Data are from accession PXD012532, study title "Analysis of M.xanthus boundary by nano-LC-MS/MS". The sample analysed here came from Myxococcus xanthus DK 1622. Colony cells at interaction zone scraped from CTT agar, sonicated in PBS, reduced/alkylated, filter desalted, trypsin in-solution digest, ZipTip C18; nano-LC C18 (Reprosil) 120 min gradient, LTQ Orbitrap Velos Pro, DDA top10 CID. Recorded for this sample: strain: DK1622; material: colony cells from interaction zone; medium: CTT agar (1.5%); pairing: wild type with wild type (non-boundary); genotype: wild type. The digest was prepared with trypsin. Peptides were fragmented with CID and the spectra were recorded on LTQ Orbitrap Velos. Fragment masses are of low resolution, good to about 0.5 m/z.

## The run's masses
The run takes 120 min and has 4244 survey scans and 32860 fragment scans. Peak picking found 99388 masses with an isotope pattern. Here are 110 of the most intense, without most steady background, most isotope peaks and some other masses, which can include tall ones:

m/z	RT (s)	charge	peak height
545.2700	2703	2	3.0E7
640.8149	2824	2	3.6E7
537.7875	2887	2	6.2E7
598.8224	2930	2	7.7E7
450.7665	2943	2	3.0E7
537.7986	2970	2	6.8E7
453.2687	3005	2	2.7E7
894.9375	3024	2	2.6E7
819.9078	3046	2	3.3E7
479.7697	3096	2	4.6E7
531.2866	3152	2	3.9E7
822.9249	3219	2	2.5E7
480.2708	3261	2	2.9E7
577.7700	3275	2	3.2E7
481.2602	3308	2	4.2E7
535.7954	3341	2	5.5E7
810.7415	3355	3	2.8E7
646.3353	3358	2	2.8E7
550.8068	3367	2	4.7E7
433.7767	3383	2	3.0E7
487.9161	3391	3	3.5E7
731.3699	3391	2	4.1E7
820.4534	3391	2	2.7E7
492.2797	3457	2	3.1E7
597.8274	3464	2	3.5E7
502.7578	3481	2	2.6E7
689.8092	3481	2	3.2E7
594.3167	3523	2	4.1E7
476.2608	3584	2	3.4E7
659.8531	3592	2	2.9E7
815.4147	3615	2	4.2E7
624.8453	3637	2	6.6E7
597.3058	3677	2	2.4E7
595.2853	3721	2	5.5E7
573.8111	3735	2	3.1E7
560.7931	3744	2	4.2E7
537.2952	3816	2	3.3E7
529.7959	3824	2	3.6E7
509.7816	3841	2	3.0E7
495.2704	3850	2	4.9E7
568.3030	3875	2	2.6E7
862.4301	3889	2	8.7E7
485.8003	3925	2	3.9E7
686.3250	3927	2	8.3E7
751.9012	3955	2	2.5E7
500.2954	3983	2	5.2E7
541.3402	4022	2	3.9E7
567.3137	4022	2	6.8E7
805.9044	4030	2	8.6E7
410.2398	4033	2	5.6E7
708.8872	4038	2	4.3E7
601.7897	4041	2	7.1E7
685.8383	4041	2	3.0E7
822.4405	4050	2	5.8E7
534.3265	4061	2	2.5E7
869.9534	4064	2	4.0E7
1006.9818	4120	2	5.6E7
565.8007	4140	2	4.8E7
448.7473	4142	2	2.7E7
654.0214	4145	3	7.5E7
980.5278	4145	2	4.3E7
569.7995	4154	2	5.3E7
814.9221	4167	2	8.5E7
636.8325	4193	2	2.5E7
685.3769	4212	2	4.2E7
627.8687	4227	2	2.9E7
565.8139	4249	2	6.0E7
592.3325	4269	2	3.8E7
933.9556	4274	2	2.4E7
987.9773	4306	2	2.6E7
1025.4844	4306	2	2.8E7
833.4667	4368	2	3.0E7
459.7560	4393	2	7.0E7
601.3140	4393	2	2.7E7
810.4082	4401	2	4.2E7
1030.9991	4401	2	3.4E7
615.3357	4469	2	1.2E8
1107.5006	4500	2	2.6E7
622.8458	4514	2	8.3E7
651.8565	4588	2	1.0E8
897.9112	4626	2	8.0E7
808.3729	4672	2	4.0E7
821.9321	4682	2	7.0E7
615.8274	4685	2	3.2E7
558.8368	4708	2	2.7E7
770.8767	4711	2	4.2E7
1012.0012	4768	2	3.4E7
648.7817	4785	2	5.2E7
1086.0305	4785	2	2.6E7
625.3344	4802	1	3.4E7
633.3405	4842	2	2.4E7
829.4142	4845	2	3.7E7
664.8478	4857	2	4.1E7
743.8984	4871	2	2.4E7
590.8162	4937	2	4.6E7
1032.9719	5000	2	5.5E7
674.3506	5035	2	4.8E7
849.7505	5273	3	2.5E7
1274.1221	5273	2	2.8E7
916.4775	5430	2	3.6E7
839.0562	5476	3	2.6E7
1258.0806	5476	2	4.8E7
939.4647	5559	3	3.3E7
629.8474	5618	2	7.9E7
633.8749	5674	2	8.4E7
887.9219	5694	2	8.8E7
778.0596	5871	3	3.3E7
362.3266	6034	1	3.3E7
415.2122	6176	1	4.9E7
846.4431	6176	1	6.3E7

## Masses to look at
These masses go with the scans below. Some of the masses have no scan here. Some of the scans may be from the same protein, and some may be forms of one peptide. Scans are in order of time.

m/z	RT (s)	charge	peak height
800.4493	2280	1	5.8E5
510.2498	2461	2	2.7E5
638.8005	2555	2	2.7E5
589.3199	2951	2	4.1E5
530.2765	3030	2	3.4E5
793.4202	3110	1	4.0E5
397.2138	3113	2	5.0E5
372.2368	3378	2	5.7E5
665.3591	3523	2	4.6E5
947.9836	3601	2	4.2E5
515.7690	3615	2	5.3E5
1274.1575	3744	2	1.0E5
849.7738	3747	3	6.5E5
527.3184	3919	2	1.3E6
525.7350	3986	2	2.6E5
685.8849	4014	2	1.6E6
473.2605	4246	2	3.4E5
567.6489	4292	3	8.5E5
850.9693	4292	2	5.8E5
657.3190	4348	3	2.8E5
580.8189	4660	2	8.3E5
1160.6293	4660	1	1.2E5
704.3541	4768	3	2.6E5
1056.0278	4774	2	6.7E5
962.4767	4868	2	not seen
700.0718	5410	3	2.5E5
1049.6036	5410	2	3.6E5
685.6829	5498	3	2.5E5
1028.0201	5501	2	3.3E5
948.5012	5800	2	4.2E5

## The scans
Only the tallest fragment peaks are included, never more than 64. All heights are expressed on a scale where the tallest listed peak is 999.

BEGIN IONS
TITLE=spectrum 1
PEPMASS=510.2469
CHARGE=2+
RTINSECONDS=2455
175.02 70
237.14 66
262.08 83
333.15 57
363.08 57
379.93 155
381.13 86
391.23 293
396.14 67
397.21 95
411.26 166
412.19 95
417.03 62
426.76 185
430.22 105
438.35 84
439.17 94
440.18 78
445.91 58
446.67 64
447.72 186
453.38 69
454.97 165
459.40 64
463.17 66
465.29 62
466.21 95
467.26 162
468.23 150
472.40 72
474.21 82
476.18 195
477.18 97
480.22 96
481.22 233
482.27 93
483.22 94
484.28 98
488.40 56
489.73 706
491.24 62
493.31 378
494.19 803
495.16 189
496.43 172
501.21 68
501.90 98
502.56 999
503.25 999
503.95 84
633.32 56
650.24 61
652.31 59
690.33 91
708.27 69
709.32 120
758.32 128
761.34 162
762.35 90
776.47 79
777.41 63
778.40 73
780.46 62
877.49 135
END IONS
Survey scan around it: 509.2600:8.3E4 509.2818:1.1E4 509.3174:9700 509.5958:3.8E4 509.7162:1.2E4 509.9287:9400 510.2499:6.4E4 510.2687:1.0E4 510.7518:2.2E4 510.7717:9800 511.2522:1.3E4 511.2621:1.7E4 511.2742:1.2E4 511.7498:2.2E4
Explained peaks: y(1) at 175.02; y(3) at 333.15; y(6) at 650.24; y(8) at 778.40; y(4)-H2O at 430.22; y(6)-NH3 at 633.32; y(7)-NH3 at 690.33; y(8)-NH3 at 761.34; b(6)-H2O at 483.22; y(8)-NH3 13C at 762.35
Candidate: LGAAGMADSAR, 90%
Protein: WD domain G-beta repeat/PBS lyase HEAT-like repeat protein (MXAN_0142, Q1DFZ8)

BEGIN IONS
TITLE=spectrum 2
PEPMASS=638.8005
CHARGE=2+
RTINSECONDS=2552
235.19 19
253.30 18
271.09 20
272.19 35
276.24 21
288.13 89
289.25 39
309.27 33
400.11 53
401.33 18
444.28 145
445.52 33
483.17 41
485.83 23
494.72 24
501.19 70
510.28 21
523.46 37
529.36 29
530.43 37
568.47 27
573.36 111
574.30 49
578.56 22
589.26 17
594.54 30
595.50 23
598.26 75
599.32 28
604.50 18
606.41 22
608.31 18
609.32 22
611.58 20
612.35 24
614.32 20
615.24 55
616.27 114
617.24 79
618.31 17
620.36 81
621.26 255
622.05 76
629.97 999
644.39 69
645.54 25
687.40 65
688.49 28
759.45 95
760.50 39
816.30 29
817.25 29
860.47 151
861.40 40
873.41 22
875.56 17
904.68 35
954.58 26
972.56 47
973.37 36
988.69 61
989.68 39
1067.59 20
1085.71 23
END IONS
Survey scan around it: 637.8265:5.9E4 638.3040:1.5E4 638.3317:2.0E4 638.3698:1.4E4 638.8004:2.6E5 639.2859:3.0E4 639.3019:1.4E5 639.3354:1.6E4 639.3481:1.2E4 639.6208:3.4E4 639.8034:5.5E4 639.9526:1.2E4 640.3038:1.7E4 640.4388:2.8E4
Explained peaks: y(2) at 288.13; y(4) at 444.28; y(5) at 573.36; y(6) at 644.39; y(7) at 759.45; y(8) at 860.47; b(2)-H2O at 271.09; b(2)-NH3 at 272.19; b(3)-NH3 at 400.11; b(4)-NH3 at 501.19; b(5)-H2O at 615.24; b(5)-NH3 at 616.27; b(7)-NH3 at 816.30; b(8)-NH3 at 873.41; prec-H2O(2+) at 629.97; y(5) 13C at 574.30; y(6) 13C at 645.54; y(7) 13C at 760.50; y(8) 13C at 861.40
Candidate: QC(+57.02)QTDAEGVIR, 99%
Protein: WD domain G-beta repeat/PBS lyase HEAT-like repeat protein (MXAN_0142, Q1DFZ8)

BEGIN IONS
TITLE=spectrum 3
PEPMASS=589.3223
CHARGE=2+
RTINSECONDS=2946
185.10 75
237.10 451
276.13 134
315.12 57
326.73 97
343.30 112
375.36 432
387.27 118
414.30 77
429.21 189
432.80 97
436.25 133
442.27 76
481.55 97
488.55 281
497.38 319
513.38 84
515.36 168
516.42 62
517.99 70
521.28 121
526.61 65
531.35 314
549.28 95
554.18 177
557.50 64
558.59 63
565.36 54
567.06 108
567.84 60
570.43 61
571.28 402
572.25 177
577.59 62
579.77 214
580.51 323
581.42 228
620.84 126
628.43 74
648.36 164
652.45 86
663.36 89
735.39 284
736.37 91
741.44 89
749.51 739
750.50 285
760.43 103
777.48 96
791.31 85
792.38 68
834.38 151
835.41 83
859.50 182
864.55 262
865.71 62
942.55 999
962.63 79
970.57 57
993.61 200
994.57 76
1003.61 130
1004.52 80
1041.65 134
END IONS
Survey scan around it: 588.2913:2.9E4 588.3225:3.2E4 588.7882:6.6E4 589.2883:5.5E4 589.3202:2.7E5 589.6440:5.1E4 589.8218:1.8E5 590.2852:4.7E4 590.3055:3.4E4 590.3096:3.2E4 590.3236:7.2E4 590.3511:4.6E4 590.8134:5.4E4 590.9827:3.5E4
Explained peaks: y(3) at 387.27; y(4) at 515.36; y(5) at 652.45; y(5)(2+) at 326.73; y(6) at 749.51; y(6)(2+) at 375.36; y(7) at 864.55; y(7)(2+) at 432.80; y(8) at 993.61; b(2) at 185.10; b(4) at 429.21; b(6) at 663.36; b(7) at 791.31; b(9) at 1003.61; y(4)-H2O or y(8)(2+) at 497.38; prec-H2O(2+) at 580.51; y(4) 13C at 516.42; y(6) 13C at 750.50; y(7) 13C at 865.71; y(8) 13C at 994.57; b(9) 13C at 1004.52
Candidate: ALEDPHQLVR, 99%
Protein: WD domain G-beta repeat/PBS lyase HEAT-like repeat protein (MXAN_0142, Q1DFZ8)

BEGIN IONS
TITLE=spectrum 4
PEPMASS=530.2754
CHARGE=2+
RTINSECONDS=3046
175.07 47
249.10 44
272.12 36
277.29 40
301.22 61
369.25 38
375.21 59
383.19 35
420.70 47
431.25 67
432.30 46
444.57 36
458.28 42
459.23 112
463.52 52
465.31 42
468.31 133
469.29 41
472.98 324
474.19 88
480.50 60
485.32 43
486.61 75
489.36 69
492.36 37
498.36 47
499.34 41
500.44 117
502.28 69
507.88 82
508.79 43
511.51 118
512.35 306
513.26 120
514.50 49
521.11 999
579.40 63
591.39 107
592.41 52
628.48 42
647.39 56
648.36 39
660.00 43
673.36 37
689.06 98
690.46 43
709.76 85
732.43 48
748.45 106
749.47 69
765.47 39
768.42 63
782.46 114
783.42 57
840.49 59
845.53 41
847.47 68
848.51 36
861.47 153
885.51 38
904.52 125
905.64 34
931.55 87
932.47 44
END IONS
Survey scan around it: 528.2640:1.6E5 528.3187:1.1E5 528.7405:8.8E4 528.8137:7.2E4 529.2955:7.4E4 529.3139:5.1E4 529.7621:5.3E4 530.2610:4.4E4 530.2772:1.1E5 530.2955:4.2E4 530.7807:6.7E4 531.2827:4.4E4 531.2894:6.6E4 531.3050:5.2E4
Explained peaks: y(1) at 175.07; y(3) at 375.21; y(5) at 489.36; y(8) at 748.45; y(9) at 861.47; b(5) at 500.44; b(7) at 628.48; b(10) at 885.51; y(10)-NH3 at 931.55; b(9)-H2O at 768.42; prec-H2O(2+) at 521.11; y(10)-NH3 13C at 932.47
Candidate: (-17.03)-QSLSTAGGTVR, 80%; alternatively IEQEQGTVR, 15%
Different peptides fit this precursor.
Protein: Polyketide synthase type I (MXAN_4300, Q1D4E8), if the peptide is right

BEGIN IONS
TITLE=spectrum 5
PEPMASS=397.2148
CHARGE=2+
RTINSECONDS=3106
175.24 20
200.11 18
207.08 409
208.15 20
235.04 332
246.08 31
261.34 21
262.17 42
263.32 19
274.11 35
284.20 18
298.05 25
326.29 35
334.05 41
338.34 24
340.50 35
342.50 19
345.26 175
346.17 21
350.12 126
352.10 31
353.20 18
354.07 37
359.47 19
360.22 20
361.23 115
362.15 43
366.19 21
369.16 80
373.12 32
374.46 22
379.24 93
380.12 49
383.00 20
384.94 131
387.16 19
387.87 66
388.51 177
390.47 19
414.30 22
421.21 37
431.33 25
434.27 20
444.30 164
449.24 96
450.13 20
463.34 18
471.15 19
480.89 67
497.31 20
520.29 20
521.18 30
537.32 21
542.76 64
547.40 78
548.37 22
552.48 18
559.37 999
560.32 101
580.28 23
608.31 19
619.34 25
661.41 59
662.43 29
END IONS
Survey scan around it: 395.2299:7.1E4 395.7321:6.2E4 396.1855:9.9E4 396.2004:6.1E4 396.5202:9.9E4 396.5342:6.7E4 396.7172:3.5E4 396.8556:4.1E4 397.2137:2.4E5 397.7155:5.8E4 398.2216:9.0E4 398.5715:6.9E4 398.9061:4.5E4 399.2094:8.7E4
Explained peaks: y(2) at 274.11; y(3) at 345.26; y(4) at 444.30; y(5) at 559.37; b(2) at 235.04; b(3) at 350.12; b(4) at 449.24; b(5) at 520.29; b(6) at 619.34; a(2) at 207.08; prec-H2O(2+) at 388.51; b(4) 13C at 450.13; y(5) 13C at 560.32
Candidate: SFDVAVR, 99%
Protein: WD domain G-beta repeat/PBS lyase HEAT-like repeat protein (MXAN_0142, Q1DFZ8)

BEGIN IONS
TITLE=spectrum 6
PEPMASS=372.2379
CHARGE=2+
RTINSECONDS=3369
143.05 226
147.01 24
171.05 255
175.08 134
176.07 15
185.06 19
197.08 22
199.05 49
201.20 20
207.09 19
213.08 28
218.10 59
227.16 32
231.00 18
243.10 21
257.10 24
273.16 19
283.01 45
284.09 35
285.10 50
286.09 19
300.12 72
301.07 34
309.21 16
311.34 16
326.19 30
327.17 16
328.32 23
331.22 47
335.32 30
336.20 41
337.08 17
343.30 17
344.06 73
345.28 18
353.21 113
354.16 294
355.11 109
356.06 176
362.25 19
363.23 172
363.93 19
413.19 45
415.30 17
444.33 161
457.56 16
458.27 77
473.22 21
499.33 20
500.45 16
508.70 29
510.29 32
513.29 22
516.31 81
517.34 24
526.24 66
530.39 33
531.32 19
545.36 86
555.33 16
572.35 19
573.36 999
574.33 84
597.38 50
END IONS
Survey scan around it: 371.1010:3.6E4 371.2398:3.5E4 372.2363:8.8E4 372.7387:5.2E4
Explained peaks: y(1) at 147.01; y(2) at 218.10; y(3) at 331.22; y(4) at 444.33; y(5) at 573.36; b(2) at 171.05; b(3) at 300.12; b(4) at 413.19; b(5) at 526.24; b(6) at 597.38; a(2) at 143.05; prec-H2O(2+) at 363.23; y(5) 13C at 574.33
Candidate: GLELIAK, 50%; alternatively GLELLAK, 50%
These differ only by I and L, which have the same mass.
Protein: WD domain G-beta repeat/PBS lyase HEAT-like repeat protein (MXAN_0142, Q1DFZ8)

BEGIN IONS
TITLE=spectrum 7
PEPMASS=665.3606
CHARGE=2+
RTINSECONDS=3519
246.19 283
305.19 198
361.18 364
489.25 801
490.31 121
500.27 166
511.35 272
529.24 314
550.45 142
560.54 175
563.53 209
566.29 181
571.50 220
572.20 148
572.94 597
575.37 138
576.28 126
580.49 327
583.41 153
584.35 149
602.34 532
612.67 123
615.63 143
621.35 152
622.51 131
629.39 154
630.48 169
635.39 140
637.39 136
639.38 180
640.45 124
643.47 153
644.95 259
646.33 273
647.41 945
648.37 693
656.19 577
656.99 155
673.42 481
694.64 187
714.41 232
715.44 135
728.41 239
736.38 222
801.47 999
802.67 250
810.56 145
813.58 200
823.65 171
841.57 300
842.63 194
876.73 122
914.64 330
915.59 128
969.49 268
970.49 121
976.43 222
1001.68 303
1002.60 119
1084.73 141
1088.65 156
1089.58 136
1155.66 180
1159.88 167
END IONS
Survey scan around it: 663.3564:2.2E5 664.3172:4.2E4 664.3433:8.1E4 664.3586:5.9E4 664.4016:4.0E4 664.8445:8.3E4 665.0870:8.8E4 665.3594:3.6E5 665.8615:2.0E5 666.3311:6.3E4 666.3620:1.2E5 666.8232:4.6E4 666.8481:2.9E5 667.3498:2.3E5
Explained peaks: y(2) at 246.19; y(3) at 361.18; y(4) at 489.25; y(5) at 602.34; y(6) at 673.42; y(7) at 801.47; y(8) at 914.64; y(9) at 1001.68; y(10) at 1088.65; y(11)(2+) at 580.49; b(6) at 529.24; b(8) at 728.41; b(9) at 841.57; b(10) at 969.49; b(11) at 1084.73; b(12) at 1155.66; b(6)-H2O at 511.35; b(7)-H2O at 639.38; a(7) at 629.39; prec-H2O(2+) at 656.19; y(4) 13C at 490.31; b(9) 13C at 842.63; y(8) 13C at 915.59; b(10) 13C at 970.49; y(9) 13C at 1002.60; y(10) 13C at 1089.58
Candidate: VAASSLQALQDAR, 99%
Protein: WD domain G-beta repeat/PBS lyase HEAT-like repeat protein (MXAN_0142, Q1DFZ8)

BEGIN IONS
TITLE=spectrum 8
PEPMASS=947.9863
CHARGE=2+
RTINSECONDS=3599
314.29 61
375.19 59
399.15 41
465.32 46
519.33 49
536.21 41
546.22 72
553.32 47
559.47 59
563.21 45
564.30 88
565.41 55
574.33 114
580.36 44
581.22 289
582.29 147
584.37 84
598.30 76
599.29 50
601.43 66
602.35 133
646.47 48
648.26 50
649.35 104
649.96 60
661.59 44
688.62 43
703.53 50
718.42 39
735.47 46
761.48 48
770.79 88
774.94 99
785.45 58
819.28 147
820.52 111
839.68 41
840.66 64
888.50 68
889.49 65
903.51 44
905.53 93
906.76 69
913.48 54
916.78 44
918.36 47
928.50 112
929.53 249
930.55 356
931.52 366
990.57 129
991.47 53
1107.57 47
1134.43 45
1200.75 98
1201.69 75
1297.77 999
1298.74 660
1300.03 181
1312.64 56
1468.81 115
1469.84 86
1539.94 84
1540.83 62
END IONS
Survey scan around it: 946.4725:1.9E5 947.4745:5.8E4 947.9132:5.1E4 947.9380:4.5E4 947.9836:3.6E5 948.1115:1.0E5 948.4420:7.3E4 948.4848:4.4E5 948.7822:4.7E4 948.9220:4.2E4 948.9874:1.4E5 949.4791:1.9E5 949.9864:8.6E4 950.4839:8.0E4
Explained peaks: y(5) at 574.33; y(6) at 703.53; y(8) at 889.49; y(9) at 990.57; y(11) at 1200.75; y(12) at 1297.77; y(12)(2+) at 649.35; y(14) at 1468.81; y(15) at 1539.94; y(15)(2+) at 770.79; b(7) at 598.30; b(10) at 905.53; y(15)-H2O(2+) at 761.48; b(7)-H2O at 580.36; b(7)-NH3 at 581.22; b(10)-NH3 at 888.50; b(7)-NH3 13C at 582.29; y(9) 13C at 991.47; y(11) 13C at 1201.69; y(12) 13C at 1298.74; y(14) 13C at 1469.84; y(15) 13C at 1540.83
Candidate: AQGVAGNPPITDAELQSAR, 90%
Protein: WD domain G-beta repeat/PBS lyase HEAT-like repeat protein (MXAN_0142, Q1DFZ8)

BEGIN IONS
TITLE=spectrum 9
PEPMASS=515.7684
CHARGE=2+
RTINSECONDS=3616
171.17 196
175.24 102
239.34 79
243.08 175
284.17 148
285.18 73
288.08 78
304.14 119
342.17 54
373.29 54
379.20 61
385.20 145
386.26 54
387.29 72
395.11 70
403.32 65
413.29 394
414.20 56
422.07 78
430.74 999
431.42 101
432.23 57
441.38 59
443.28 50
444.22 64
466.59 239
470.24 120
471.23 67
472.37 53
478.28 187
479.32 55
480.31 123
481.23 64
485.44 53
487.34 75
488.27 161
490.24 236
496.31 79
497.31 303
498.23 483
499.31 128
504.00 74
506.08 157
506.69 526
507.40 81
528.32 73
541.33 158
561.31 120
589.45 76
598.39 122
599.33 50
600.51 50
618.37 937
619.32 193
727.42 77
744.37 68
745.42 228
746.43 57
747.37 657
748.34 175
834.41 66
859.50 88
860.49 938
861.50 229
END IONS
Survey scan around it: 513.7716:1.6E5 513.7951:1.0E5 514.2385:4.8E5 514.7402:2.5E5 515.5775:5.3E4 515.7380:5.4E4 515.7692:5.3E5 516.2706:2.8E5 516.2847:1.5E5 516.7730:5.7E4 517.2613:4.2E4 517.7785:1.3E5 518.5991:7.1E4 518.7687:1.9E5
Explained peaks: y(1) at 175.24; y(2) at 304.14; y(3) at 490.24; y(4) at 561.31; y(5) at 618.37; y(6) at 747.37; y(7) at 860.49; y(7)(2+) at 430.74; y(8)(2+) at 480.31; b(2) at 171.17; b(3) at 284.17; b(4) at 413.29; b(5) at 470.24; b(6) at 541.33; b(7) at 727.42; prec-H2O(2+) at 506.69; b(4) 13C at 414.20; y(5) 13C at 619.32; y(6) 13C at 748.34; y(7) 13C at 861.50
Candidate: AVLEGAWER, 99%
Protein: WD domain G-beta repeat/PBS lyase HEAT-like repeat protein (MXAN_0142, Q1DFZ8)

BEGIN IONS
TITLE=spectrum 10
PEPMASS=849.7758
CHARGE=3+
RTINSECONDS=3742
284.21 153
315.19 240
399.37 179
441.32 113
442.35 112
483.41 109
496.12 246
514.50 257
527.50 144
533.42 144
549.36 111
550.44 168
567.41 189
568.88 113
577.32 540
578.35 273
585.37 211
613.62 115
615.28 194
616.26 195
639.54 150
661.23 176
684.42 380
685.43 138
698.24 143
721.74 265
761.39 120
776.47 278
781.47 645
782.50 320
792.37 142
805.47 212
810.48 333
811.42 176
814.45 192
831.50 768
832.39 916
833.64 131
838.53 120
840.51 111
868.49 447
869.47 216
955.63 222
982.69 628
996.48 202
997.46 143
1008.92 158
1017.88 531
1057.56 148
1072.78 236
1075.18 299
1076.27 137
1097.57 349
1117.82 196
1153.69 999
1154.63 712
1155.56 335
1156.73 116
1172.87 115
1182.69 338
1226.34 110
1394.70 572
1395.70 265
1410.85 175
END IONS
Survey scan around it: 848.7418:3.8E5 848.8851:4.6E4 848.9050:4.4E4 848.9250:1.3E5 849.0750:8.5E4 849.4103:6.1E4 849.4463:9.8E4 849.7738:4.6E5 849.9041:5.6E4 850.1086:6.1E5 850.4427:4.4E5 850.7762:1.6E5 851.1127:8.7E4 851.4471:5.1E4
Explained peaks: y(3) at 315.19; y(6) at 585.37; y(7) at 684.42; y(8) at 781.47; y(9) at 868.49; y(10) at 955.63; y(12) at 1153.69; y(12)(2+) at 577.32; y(16)(2+) at 776.47; y(20)(2+) at 1017.88; y(21)(2+) at 1075.18; b(4) at 399.37; b(9) at 996.48; b(13) at 1394.70; b(21)-H2O(2+) at 1072.78; y(6)-H2O or b(6)-H2O at 567.41; b(16)-H2O(2+) or y(17)-H2O(2+) at 831.50; y(17)(2+) or b(16)(2+) at 840.51; y(7) 13C at 685.43; y(8) 13C at 782.50; y(9) 13C at 869.47; b(9) 13C at 997.46; y(12) 13C at 1154.63; b(13) 13C at 1395.70
Candidate: PSTLDAPWKPETAPTSSPVQAAPAK, 90%
Protein: WD domain G-beta repeat/PBS lyase HEAT-like repeat protein (MXAN_0142, Q1DFZ8)

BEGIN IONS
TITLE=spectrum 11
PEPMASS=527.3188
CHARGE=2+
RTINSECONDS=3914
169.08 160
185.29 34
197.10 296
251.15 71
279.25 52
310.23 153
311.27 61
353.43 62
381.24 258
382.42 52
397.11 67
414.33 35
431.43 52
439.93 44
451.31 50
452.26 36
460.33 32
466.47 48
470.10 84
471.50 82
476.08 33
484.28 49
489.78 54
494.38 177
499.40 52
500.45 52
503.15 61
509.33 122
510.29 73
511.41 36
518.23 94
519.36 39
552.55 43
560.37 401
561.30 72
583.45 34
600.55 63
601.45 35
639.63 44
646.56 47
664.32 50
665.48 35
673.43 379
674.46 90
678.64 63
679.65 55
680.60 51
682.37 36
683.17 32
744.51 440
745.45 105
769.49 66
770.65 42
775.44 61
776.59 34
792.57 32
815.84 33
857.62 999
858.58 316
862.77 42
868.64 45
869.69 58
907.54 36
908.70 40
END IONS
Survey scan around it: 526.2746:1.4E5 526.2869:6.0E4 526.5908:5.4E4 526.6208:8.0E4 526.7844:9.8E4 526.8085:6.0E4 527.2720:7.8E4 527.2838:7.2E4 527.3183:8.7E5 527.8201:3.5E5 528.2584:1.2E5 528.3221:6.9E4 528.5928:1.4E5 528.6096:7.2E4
Explained peaks: y(5) at 560.37; y(6) at 673.43; y(7) at 744.51; y(8) at 857.62; b(2) at 197.10; b(3) at 310.23; b(4) at 381.24; b(5) at 494.38; b(7) at 665.48; b(9) at 907.54; y(9)-H2O(2+) at 470.10; a(2) at 169.08; prec-H2O(2+) at 518.23; b(4) 13C at 382.42; y(5) 13C at 561.30; y(6) 13C at 674.46; y(7) 13C at 745.45; y(8) 13C at 858.58
Candidate: PVLAIGNIEK, 99%
Protein: WD domain G-beta repeat/PBS lyase HEAT-like repeat protein (MXAN_0142, Q1DFZ8)

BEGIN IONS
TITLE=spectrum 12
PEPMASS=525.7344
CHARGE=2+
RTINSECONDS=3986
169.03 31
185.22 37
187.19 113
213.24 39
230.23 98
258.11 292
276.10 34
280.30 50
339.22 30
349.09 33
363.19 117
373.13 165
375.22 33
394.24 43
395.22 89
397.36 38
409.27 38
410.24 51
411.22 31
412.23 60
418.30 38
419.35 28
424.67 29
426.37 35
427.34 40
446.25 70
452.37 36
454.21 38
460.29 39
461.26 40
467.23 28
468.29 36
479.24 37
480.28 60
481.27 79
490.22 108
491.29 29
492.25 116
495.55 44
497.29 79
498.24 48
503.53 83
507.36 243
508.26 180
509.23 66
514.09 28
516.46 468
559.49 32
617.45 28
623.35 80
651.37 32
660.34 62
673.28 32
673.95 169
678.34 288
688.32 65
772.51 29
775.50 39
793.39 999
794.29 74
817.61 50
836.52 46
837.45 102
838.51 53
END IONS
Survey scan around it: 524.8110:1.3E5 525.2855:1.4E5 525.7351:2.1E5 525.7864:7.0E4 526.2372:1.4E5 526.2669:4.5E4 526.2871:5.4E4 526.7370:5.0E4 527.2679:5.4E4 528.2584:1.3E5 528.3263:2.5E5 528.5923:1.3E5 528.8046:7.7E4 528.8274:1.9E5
Explained peaks: y(2) at 276.10; y(3) at 363.19; y(4) at 492.25; y(5) at 678.34; y(6) at 793.39; y(7)(2+) at 490.22; b(2) at 258.11; b(3) at 373.13; b(5) at 688.32; a(2) at 230.23; prec-H2O(2+) at 516.46; y(6) 13C at 794.29
Candidate: AWDWESTR, 99%
Protein: WD domain G-beta repeat/PBS lyase HEAT-like repeat protein (MXAN_0142, Q1DFZ8)

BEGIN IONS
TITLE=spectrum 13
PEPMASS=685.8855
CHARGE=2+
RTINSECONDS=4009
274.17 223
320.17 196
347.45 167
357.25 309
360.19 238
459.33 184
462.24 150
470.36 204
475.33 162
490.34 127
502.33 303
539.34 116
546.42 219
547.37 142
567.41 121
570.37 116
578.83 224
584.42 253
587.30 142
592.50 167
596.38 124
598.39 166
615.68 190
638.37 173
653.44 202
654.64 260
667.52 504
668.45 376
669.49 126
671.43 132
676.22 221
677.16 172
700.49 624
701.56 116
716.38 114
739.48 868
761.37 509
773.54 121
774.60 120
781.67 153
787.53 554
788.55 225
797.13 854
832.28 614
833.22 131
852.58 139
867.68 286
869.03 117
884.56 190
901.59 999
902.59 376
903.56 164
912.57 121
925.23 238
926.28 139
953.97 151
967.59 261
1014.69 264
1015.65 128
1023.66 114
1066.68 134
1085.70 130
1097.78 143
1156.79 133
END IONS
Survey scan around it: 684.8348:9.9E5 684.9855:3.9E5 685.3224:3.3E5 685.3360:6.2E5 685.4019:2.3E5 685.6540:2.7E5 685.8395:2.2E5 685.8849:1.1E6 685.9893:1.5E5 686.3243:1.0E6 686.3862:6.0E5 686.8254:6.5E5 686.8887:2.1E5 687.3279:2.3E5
Explained peaks: y(2) at 274.17; y(4) at 490.34; y(6) at 700.49; y(7) at 787.53; y(8) at 901.59; y(9) at 1014.69; y(10) at 1085.70; y(11) at 1156.79; b(4) at 357.25; b(5) at 470.36; b(6) at 584.42; b(7) at 671.43; b(11) at 1097.78; y(8)-NH3 at 884.56; b(6)-NH3 at 567.41; b(7)-H2O at 653.44; y(6) 13C at 701.56; y(7) 13C at 788.55; y(8) 13C at 902.59; y(9) 13C at 1015.65
Candidate: ITAALNSPLTDVR, 99%
Protein: WD domain G-beta repeat/PBS lyase HEAT-like repeat protein (MXAN_0142, Q1DFZ8)

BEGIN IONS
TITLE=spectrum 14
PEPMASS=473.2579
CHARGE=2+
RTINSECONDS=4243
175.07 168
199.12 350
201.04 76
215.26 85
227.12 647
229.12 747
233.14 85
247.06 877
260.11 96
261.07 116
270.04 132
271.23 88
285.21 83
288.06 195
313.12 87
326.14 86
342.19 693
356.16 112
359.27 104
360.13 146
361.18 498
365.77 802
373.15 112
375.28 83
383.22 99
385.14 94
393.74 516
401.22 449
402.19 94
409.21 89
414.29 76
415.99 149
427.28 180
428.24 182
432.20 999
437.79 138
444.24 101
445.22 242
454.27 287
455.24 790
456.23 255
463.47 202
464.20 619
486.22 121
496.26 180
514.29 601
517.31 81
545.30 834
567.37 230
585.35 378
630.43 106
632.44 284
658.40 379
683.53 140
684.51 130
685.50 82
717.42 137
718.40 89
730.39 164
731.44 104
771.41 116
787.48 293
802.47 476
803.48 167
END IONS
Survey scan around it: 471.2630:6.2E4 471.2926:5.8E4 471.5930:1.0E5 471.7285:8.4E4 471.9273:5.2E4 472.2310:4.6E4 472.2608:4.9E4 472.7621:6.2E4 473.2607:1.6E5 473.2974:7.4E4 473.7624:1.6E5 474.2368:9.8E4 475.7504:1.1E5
Explained peaks: y(1) at 175.07; y(2) at 361.18; y(3) at 432.20; y(4) at 545.30; y(5) at 658.40; y(6) at 787.48; y(7)(2+) at 437.79; b(3) at 288.06; b(4) at 401.22; b(5) at 514.29; b(6) at 585.35; b(7) at 771.41; y(3)-H2O at 414.29; b(3)-H2O at 270.04; b(4)-H2O at 383.22; b(5)-H2O at 496.26; b(6)-H2O at 567.37; a(3) at 260.11; prec-H2O(2+) at 464.20; b(4) 13C at 402.19
Candidate: ASELLAWR, 99%
Protein: WD domain G-beta repeat/PBS lyase HEAT-like repeat protein (MXAN_0142, Q1DFZ8)

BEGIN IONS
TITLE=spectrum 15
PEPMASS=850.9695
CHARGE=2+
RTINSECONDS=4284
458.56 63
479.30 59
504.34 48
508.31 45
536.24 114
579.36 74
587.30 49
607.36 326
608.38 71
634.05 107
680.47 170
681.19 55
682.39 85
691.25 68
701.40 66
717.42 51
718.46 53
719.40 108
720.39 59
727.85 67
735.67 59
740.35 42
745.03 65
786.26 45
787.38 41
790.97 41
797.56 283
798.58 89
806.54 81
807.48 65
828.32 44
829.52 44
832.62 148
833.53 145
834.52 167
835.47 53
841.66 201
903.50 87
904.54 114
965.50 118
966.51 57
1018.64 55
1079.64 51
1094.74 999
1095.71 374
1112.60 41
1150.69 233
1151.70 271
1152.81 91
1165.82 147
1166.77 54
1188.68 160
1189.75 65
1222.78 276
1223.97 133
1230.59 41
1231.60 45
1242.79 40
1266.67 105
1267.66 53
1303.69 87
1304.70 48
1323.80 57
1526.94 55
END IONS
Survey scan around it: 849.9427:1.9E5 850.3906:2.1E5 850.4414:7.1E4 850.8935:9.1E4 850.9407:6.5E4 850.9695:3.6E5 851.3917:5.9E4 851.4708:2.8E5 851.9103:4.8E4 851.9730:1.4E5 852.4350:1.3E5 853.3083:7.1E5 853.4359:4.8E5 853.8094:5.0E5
Explained peaks: y(5) at 587.30; y(7) at 797.56; y(10) at 1094.74; y(11) at 1165.82; y(12) at 1222.78; y(13)(2+) at 680.47; y(14)(2+) at 745.03; b(4) at 479.30; b(5) at 536.24; b(6) at 607.36; b(9) at 904.54; b(15) at 1526.94; a(5) at 508.31; a(6) at 579.36; b(6) 13C at 608.38; y(7) 13C at 798.58; y(10) 13C at 1095.71; y(11) 13C at 1166.77; y(12) 13C at 1223.97
Candidate: VIEHGAPAEPLEAVLR, 99%
Protein: WD domain G-beta repeat/PBS lyase HEAT-like repeat protein (MXAN_0142, Q1DFZ8)

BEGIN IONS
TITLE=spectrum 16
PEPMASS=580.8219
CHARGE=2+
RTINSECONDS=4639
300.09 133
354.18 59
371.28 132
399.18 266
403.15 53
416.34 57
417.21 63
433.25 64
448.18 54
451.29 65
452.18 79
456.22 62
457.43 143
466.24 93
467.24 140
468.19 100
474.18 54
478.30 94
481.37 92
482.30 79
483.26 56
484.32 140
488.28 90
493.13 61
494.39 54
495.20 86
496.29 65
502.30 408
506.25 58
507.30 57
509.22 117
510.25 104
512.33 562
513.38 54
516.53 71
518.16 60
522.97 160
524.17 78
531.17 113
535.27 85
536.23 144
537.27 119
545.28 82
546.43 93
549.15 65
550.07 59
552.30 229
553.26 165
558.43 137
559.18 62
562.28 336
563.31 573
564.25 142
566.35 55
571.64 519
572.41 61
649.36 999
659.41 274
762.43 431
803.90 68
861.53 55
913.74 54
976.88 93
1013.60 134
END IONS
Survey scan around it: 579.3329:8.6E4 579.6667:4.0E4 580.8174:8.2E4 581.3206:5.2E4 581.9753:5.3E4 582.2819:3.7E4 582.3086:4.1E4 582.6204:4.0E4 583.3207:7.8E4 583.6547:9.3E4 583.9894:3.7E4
Explained peaks: y(4) at 502.30; y(5) at 649.36; y(6) at 762.43; y(7) at 861.53; y(9)(2+) at 545.28; b(3) at 300.09; b(4) at 399.18; b(5) at 512.33; b(6) at 659.41; b(5)-H2O at 494.39; a(4) at 371.28; a(5) or y(4)-H2O at 484.32; prec-H2O(2+) at 571.64; b(5) 13C at 513.38
Candidate: ALDVLFPTER, 99%
Protein: WD domain G-beta repeat/PBS lyase HEAT-like repeat protein (MXAN_0142, Q1DFZ8)

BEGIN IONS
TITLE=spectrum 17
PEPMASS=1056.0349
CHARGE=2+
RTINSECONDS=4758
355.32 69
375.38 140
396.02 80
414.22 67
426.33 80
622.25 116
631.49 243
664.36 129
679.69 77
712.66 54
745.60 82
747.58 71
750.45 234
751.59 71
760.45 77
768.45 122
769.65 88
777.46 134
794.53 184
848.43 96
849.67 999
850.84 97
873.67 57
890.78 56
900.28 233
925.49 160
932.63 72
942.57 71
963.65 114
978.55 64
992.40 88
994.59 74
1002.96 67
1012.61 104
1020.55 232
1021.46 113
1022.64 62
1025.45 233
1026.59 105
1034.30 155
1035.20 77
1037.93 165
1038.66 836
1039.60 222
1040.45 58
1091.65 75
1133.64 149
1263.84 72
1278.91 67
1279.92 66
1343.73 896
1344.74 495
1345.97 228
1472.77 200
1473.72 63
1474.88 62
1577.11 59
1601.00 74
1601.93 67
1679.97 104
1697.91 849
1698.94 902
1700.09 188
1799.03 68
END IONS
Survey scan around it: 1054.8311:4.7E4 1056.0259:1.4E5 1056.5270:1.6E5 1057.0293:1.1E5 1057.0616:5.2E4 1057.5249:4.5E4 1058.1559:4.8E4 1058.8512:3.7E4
Explained peaks: y(6) at 664.36; y(7) at 777.46; y(8) at 848.43; y(9) at 963.65; y(10) at 1020.55; y(11) at 1133.64; y(13) at 1343.73; y(14) at 1472.77; y(17) at 1697.91; y(17)(2+) at 849.67; y(18) at 1799.03; y(18)(2+) at 900.28; b(5) at 414.22; b(9) at 768.45; b(11) at 978.55; b(12) at 1091.65; b(14) at 1263.84; y(7)-NH3 at 760.45; y(17)-H2O at 1679.97; b(9)-H2O at 750.45; b(9)-H2O 13C at 751.59; y(10) 13C at 1021.46; y(13) 13C at 1344.74; y(14) 13C at 1473.72; y(17) 13C at 1698.94
Candidate: LGAATPGAEPLLGDALEDESGK, 99%
Protein: WD domain G-beta repeat/PBS lyase HEAT-like repeat protein (MXAN_0142, Q1DFZ8)

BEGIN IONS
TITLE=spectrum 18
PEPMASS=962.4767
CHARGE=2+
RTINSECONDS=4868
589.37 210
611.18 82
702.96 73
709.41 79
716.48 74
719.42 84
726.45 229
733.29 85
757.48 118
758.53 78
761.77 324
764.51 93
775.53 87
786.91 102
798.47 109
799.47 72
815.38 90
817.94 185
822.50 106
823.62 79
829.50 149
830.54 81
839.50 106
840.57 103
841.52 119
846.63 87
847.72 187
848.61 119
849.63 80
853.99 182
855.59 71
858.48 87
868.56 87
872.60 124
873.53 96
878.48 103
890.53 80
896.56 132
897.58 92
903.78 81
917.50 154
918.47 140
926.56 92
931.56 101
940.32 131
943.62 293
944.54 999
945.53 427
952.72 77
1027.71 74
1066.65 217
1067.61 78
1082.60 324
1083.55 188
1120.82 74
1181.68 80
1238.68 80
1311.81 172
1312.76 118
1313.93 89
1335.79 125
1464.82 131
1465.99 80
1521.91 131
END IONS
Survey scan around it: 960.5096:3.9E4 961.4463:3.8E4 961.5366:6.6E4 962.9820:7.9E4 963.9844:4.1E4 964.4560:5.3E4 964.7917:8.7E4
Explained peaks: y(5) at 589.37; y(6) at 726.45; y(7) at 839.50; y(8) at 952.72; y(10) at 1066.65; y(11) at 1181.68; y(12) at 1238.68; y(14) at 1464.82; y(15) at 1521.91; y(15)(2+) at 761.77; b(9) at 858.48; b(14) at 1335.79; y(6)-NH3 at 709.41; y(7)-NH3 at 822.50; a(11) at 944.54; y(14) 13C at 1465.99
Candidate: FAALGPEGDGGLLHGLEDR, 99%
Protein: WD domain G-beta repeat/PBS lyase HEAT-like repeat protein (MXAN_0142, Q1DFZ8)

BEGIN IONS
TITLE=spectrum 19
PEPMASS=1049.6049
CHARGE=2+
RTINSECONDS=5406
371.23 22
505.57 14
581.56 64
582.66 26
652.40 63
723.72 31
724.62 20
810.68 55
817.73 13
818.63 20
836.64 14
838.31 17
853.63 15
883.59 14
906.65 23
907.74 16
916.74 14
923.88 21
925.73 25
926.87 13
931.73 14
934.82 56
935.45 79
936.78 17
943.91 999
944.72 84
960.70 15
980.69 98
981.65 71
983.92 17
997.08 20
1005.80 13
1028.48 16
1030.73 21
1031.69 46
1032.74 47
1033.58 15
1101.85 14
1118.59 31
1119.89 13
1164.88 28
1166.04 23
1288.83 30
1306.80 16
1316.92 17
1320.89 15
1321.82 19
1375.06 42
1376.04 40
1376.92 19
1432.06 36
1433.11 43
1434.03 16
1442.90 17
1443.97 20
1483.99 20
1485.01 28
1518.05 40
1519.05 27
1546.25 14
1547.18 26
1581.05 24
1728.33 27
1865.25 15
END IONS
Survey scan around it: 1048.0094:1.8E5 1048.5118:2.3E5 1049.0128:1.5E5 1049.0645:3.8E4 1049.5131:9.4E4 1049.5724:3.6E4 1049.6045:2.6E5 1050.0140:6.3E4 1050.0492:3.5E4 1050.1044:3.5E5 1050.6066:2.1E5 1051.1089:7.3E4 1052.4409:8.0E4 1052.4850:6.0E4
Explained peaks: y(3) at 371.23; y(5) at 581.56; y(6) at 652.40; y(7) at 723.72; y(8) at 810.68; y(9) at 923.88; y(10) at 980.69; y(12) at 1164.88; y(14) at 1375.06; y(15) at 1432.06; y(19)(2+) at 943.91; b(11) at 1118.59; b(13) at 1288.83; b(16) at 1518.05; b(18) at 1728.33; b(10)-NH3 at 1030.73; y(5) 13C at 582.66; y(10) 13C at 981.65; y(12) 13C at 1166.04; b(16) 13C at 1519.05
Candidate: LVPNENGPLLAGLSAAPLPVR, 99%
Protein: WD domain G-beta repeat/PBS lyase HEAT-like repeat protein (MXAN_0142, Q1DFZ8)

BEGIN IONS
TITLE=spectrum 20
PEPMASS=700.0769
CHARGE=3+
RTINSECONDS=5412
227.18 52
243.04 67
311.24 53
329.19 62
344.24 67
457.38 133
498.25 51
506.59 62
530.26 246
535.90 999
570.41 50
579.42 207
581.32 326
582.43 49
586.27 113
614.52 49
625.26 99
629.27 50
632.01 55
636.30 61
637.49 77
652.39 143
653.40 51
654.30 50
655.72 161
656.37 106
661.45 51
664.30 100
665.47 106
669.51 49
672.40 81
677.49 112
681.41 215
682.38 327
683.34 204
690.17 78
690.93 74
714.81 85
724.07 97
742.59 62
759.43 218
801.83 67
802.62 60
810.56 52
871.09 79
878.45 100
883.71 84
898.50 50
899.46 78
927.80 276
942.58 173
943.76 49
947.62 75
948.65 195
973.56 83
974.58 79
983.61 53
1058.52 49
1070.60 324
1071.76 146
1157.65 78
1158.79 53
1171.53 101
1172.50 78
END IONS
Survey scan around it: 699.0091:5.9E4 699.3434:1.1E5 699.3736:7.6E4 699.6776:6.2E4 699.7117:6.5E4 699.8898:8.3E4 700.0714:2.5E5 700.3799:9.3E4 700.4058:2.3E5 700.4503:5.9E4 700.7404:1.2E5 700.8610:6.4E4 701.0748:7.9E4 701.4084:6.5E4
The same neutral mass as scan 19, at another charge and at about the same time. Recurring here: that scan's y(5), y(6) and y(8).
Explained peaks: y(5) at 581.32; y(6) at 652.39; y(8) at 810.56; b(15)(2+) at 724.07; b(16)(2+) at 759.43; b(12)-H2O at 1157.65; b(12)-H2O(2+) at 579.42; b(15)-H2O(2+) at 714.81; y(5) 13C at 582.43; y(6) 13C at 653.40; b(12)-H2O 13C at 1158.79
Candidate: LVPNENGPLLAGLSAAPLPVR, 90%
Protein: WD domain G-beta repeat/PBS lyase HEAT-like repeat protein (MXAN_0142, Q1DFZ8)

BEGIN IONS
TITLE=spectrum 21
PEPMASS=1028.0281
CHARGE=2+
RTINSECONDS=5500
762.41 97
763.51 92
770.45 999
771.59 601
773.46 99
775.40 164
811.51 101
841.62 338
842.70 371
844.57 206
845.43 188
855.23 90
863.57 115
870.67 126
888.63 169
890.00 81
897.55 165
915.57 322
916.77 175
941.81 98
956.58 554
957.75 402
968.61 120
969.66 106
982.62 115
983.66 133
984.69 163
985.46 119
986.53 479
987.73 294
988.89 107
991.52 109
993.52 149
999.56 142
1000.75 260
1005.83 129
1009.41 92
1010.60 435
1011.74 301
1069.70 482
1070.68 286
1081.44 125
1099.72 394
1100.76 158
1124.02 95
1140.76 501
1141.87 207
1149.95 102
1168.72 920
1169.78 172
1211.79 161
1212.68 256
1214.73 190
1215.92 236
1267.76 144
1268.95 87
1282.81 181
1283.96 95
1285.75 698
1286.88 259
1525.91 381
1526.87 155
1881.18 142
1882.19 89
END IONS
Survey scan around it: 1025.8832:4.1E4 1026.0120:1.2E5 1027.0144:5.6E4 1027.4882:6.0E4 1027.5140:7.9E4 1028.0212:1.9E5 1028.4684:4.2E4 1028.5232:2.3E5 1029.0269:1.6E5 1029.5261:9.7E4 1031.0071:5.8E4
Explained peaks: y(6) at 770.45; y(7) at 841.62; y(8) at 956.58; y(9) at 1069.70; y(10) at 1140.76; y(11) at 1211.79; y(12) at 1282.81; b(8) at 773.46; b(9) at 844.57; b(10) at 915.57; b(11) at 986.53; b(12) at 1099.72; b(13) at 1214.73; b(14) at 1285.75; b(19) at 1881.18; b(10)-H2O at 897.55; b(11)-H2O at 968.61; b(14)-H2O at 1267.76; y(6) 13C at 771.59; y(8) 13C at 957.75; y(9) 13C at 1070.68; b(12) 13C at 1100.76; y(10) 13C at 1141.87; b(14)-H2O 13C at 1268.95; y(12) 13C at 1283.96; b(14) 13C at 1286.88; b(19) 13C at 1882.19
Candidate: DTAAETALAAALDAPQQELR, 90%
Protein: WD domain G-beta repeat/PBS lyase HEAT-like repeat protein (MXAN_0142, Q1DFZ8)

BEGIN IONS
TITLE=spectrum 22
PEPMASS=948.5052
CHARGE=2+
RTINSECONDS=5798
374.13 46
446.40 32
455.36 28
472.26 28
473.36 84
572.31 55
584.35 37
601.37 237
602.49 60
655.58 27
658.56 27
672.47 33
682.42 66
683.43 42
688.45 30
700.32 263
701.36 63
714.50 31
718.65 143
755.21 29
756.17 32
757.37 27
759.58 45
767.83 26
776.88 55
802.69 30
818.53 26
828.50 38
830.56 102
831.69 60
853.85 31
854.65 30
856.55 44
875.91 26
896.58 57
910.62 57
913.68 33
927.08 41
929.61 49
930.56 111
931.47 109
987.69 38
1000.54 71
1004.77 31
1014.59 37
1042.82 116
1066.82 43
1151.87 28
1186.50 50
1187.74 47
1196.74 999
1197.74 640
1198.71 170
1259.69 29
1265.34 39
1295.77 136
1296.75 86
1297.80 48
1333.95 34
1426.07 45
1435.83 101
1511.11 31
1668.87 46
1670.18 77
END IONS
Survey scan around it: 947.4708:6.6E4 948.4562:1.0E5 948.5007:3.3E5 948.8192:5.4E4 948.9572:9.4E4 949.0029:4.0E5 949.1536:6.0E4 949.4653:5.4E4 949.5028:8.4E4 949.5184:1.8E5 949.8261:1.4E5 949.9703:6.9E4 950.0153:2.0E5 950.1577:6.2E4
Explained peaks: y(4) at 446.40; y(6) at 688.45; y(7) at 759.58; y(8) at 830.56; y(9) at 929.61; y(10) at 1000.54; y(12) at 1196.74; y(13) at 1295.77; y(16) at 1668.87; b(4) at 472.26; b(5) at 601.37; b(6) at 700.32; b(8) at 896.58; b(4)-NH3 at 455.36; b(5)-NH3 at 584.35; b(6)-H2O at 682.42; a(6) at 672.47; b(5) 13C at 602.49; b(6) 13C at 701.36; y(8) 13C at 831.69; y(12) 13C at 1197.74; y(13) 13C at 1296.75
Candidate: VQDEEVPVAVAALEALDK, 99%
Protein: WD domain G-beta repeat/PBS lyase HEAT-like repeat protein (MXAN_0142, Q1DFZ8)

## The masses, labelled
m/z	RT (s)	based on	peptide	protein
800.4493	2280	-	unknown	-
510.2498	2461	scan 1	LGAAGMADSAR	WD domain G-beta repeat/PBS lyase HEAT-like repeat protein (Q1DFZ8)
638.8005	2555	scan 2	QC(+57.02)QTDAEGVIR	WD domain G-beta repeat/PBS lyase HEAT-like repeat protein (Q1DFZ8)
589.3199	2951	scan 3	ALEDPHQLVR	WD domain G-beta repeat/PBS lyase HEAT-like repeat protein (Q1DFZ8)
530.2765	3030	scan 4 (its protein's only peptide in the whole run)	(-17.03)-QSLSTAGGTVR (uncertain)	Polyketide synthase type I (Q1D4E8), if the peptide is right (rests on one peptide)
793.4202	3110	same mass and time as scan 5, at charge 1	SFDVAVR	WD domain G-beta repeat/PBS lyase HEAT-like repeat protein (Q1DFZ8)
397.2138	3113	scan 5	SFDVAVR	WD domain G-beta repeat/PBS lyase HEAT-like repeat protein (Q1DFZ8)
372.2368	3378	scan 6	GLELIAK (I or L uncertain)	WD domain G-beta repeat/PBS lyase HEAT-like repeat protein (Q1DFZ8)
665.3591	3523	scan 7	VAASSLQALQDAR	WD domain G-beta repeat/PBS lyase HEAT-like repeat protein (Q1DFZ8)
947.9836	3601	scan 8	AQGVAGNPPITDAELQSAR	WD domain G-beta repeat/PBS lyase HEAT-like repeat protein (Q1DFZ8)
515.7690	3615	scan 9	AVLEGAWER	WD domain G-beta repeat/PBS lyase HEAT-like repeat protein (Q1DFZ8)
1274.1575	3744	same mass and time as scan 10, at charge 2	PSTLDAPWKPETAPTSSPVQAAPAK	WD domain G-beta repeat/PBS lyase HEAT-like repeat protein (Q1DFZ8)
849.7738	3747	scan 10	PSTLDAPWKPETAPTSSPVQAAPAK	WD domain G-beta repeat/PBS lyase HEAT-like repeat protein (Q1DFZ8)
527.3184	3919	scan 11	PVLAIGNIEK	WD domain G-beta repeat/PBS lyase HEAT-like repeat protein (Q1DFZ8)
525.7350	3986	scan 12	AWDWESTR	WD domain G-beta repeat/PBS lyase HEAT-like repeat protein (Q1DFZ8)
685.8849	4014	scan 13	ITAALNSPLTDVR	WD domain G-beta repeat/PBS lyase HEAT-like repeat protein (Q1DFZ8)
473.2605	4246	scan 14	ASELLAWR	WD domain G-beta repeat/PBS lyase HEAT-like repeat protein (Q1DFZ8)
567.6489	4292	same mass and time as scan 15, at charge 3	VIEHGAPAEPLEAVLR	WD domain G-beta repeat/PBS lyase HEAT-like repeat protein (Q1DFZ8)
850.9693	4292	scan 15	VIEHGAPAEPLEAVLR	WD domain G-beta repeat/PBS lyase HEAT-like repeat protein (Q1DFZ8)
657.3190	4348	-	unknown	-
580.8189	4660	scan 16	ALDVLFPTER	WD domain G-beta repeat/PBS lyase HEAT-like repeat protein (Q1DFZ8)
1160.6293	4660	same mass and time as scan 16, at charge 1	ALDVLFPTER	WD domain G-beta repeat/PBS lyase HEAT-like repeat protein (Q1DFZ8)
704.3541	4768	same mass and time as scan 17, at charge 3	LGAATPGAEPLLGDALEDESGK	WD domain G-beta repeat/PBS lyase HEAT-like repeat protein (Q1DFZ8)
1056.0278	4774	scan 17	LGAATPGAEPLLGDALEDESGK	WD domain G-beta repeat/PBS lyase HEAT-like repeat protein (Q1DFZ8)
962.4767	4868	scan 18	FAALGPEGDGGLLHGLEDR	WD domain G-beta repeat/PBS lyase HEAT-like repeat protein (Q1DFZ8)
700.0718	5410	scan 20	LVPNENGPLLAGLSAAPLPVR	WD domain G-beta repeat/PBS lyase HEAT-like repeat protein (Q1DFZ8)
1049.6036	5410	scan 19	LVPNENGPLLAGLSAAPLPVR	WD domain G-beta repeat/PBS lyase HEAT-like repeat protein (Q1DFZ8)
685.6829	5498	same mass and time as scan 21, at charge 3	DTAAETALAAALDAPQQELR	WD domain G-beta repeat/PBS lyase HEAT-like repeat protein (Q1DFZ8)
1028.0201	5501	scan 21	DTAAETALAAALDAPQQELR	WD domain G-beta repeat/PBS lyase HEAT-like repeat protein (Q1DFZ8)
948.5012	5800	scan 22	VQDEEVPVAVAALEALDK	WD domain G-beta repeat/PBS lyase HEAT-like repeat protein (Q1DFZ8)

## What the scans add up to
- Scans 1, 2, 3, 5, 6, 7, 8, 9, 10, 11, 12, 13, 14, 15, 16, 17, 18, 19, 20, 21 and 22: 20 peptides of WD domain G-beta repeat/PBS lyase HEAT-like repeat protein (MXAN_0142, Q1DFZ8). These scans cover residues 3-12, 120-127, 441-447, 579-597, 663-675, 733-754, 873-911, 1053-1071, 1201-1225, 1309-1318, 1367-1379, 1444-1451, 1526-1536, 1569-1575, 1617-1632, 1792-1811, 1817-1826, 1950-1958 and 1966-1976 of its 2179 residues.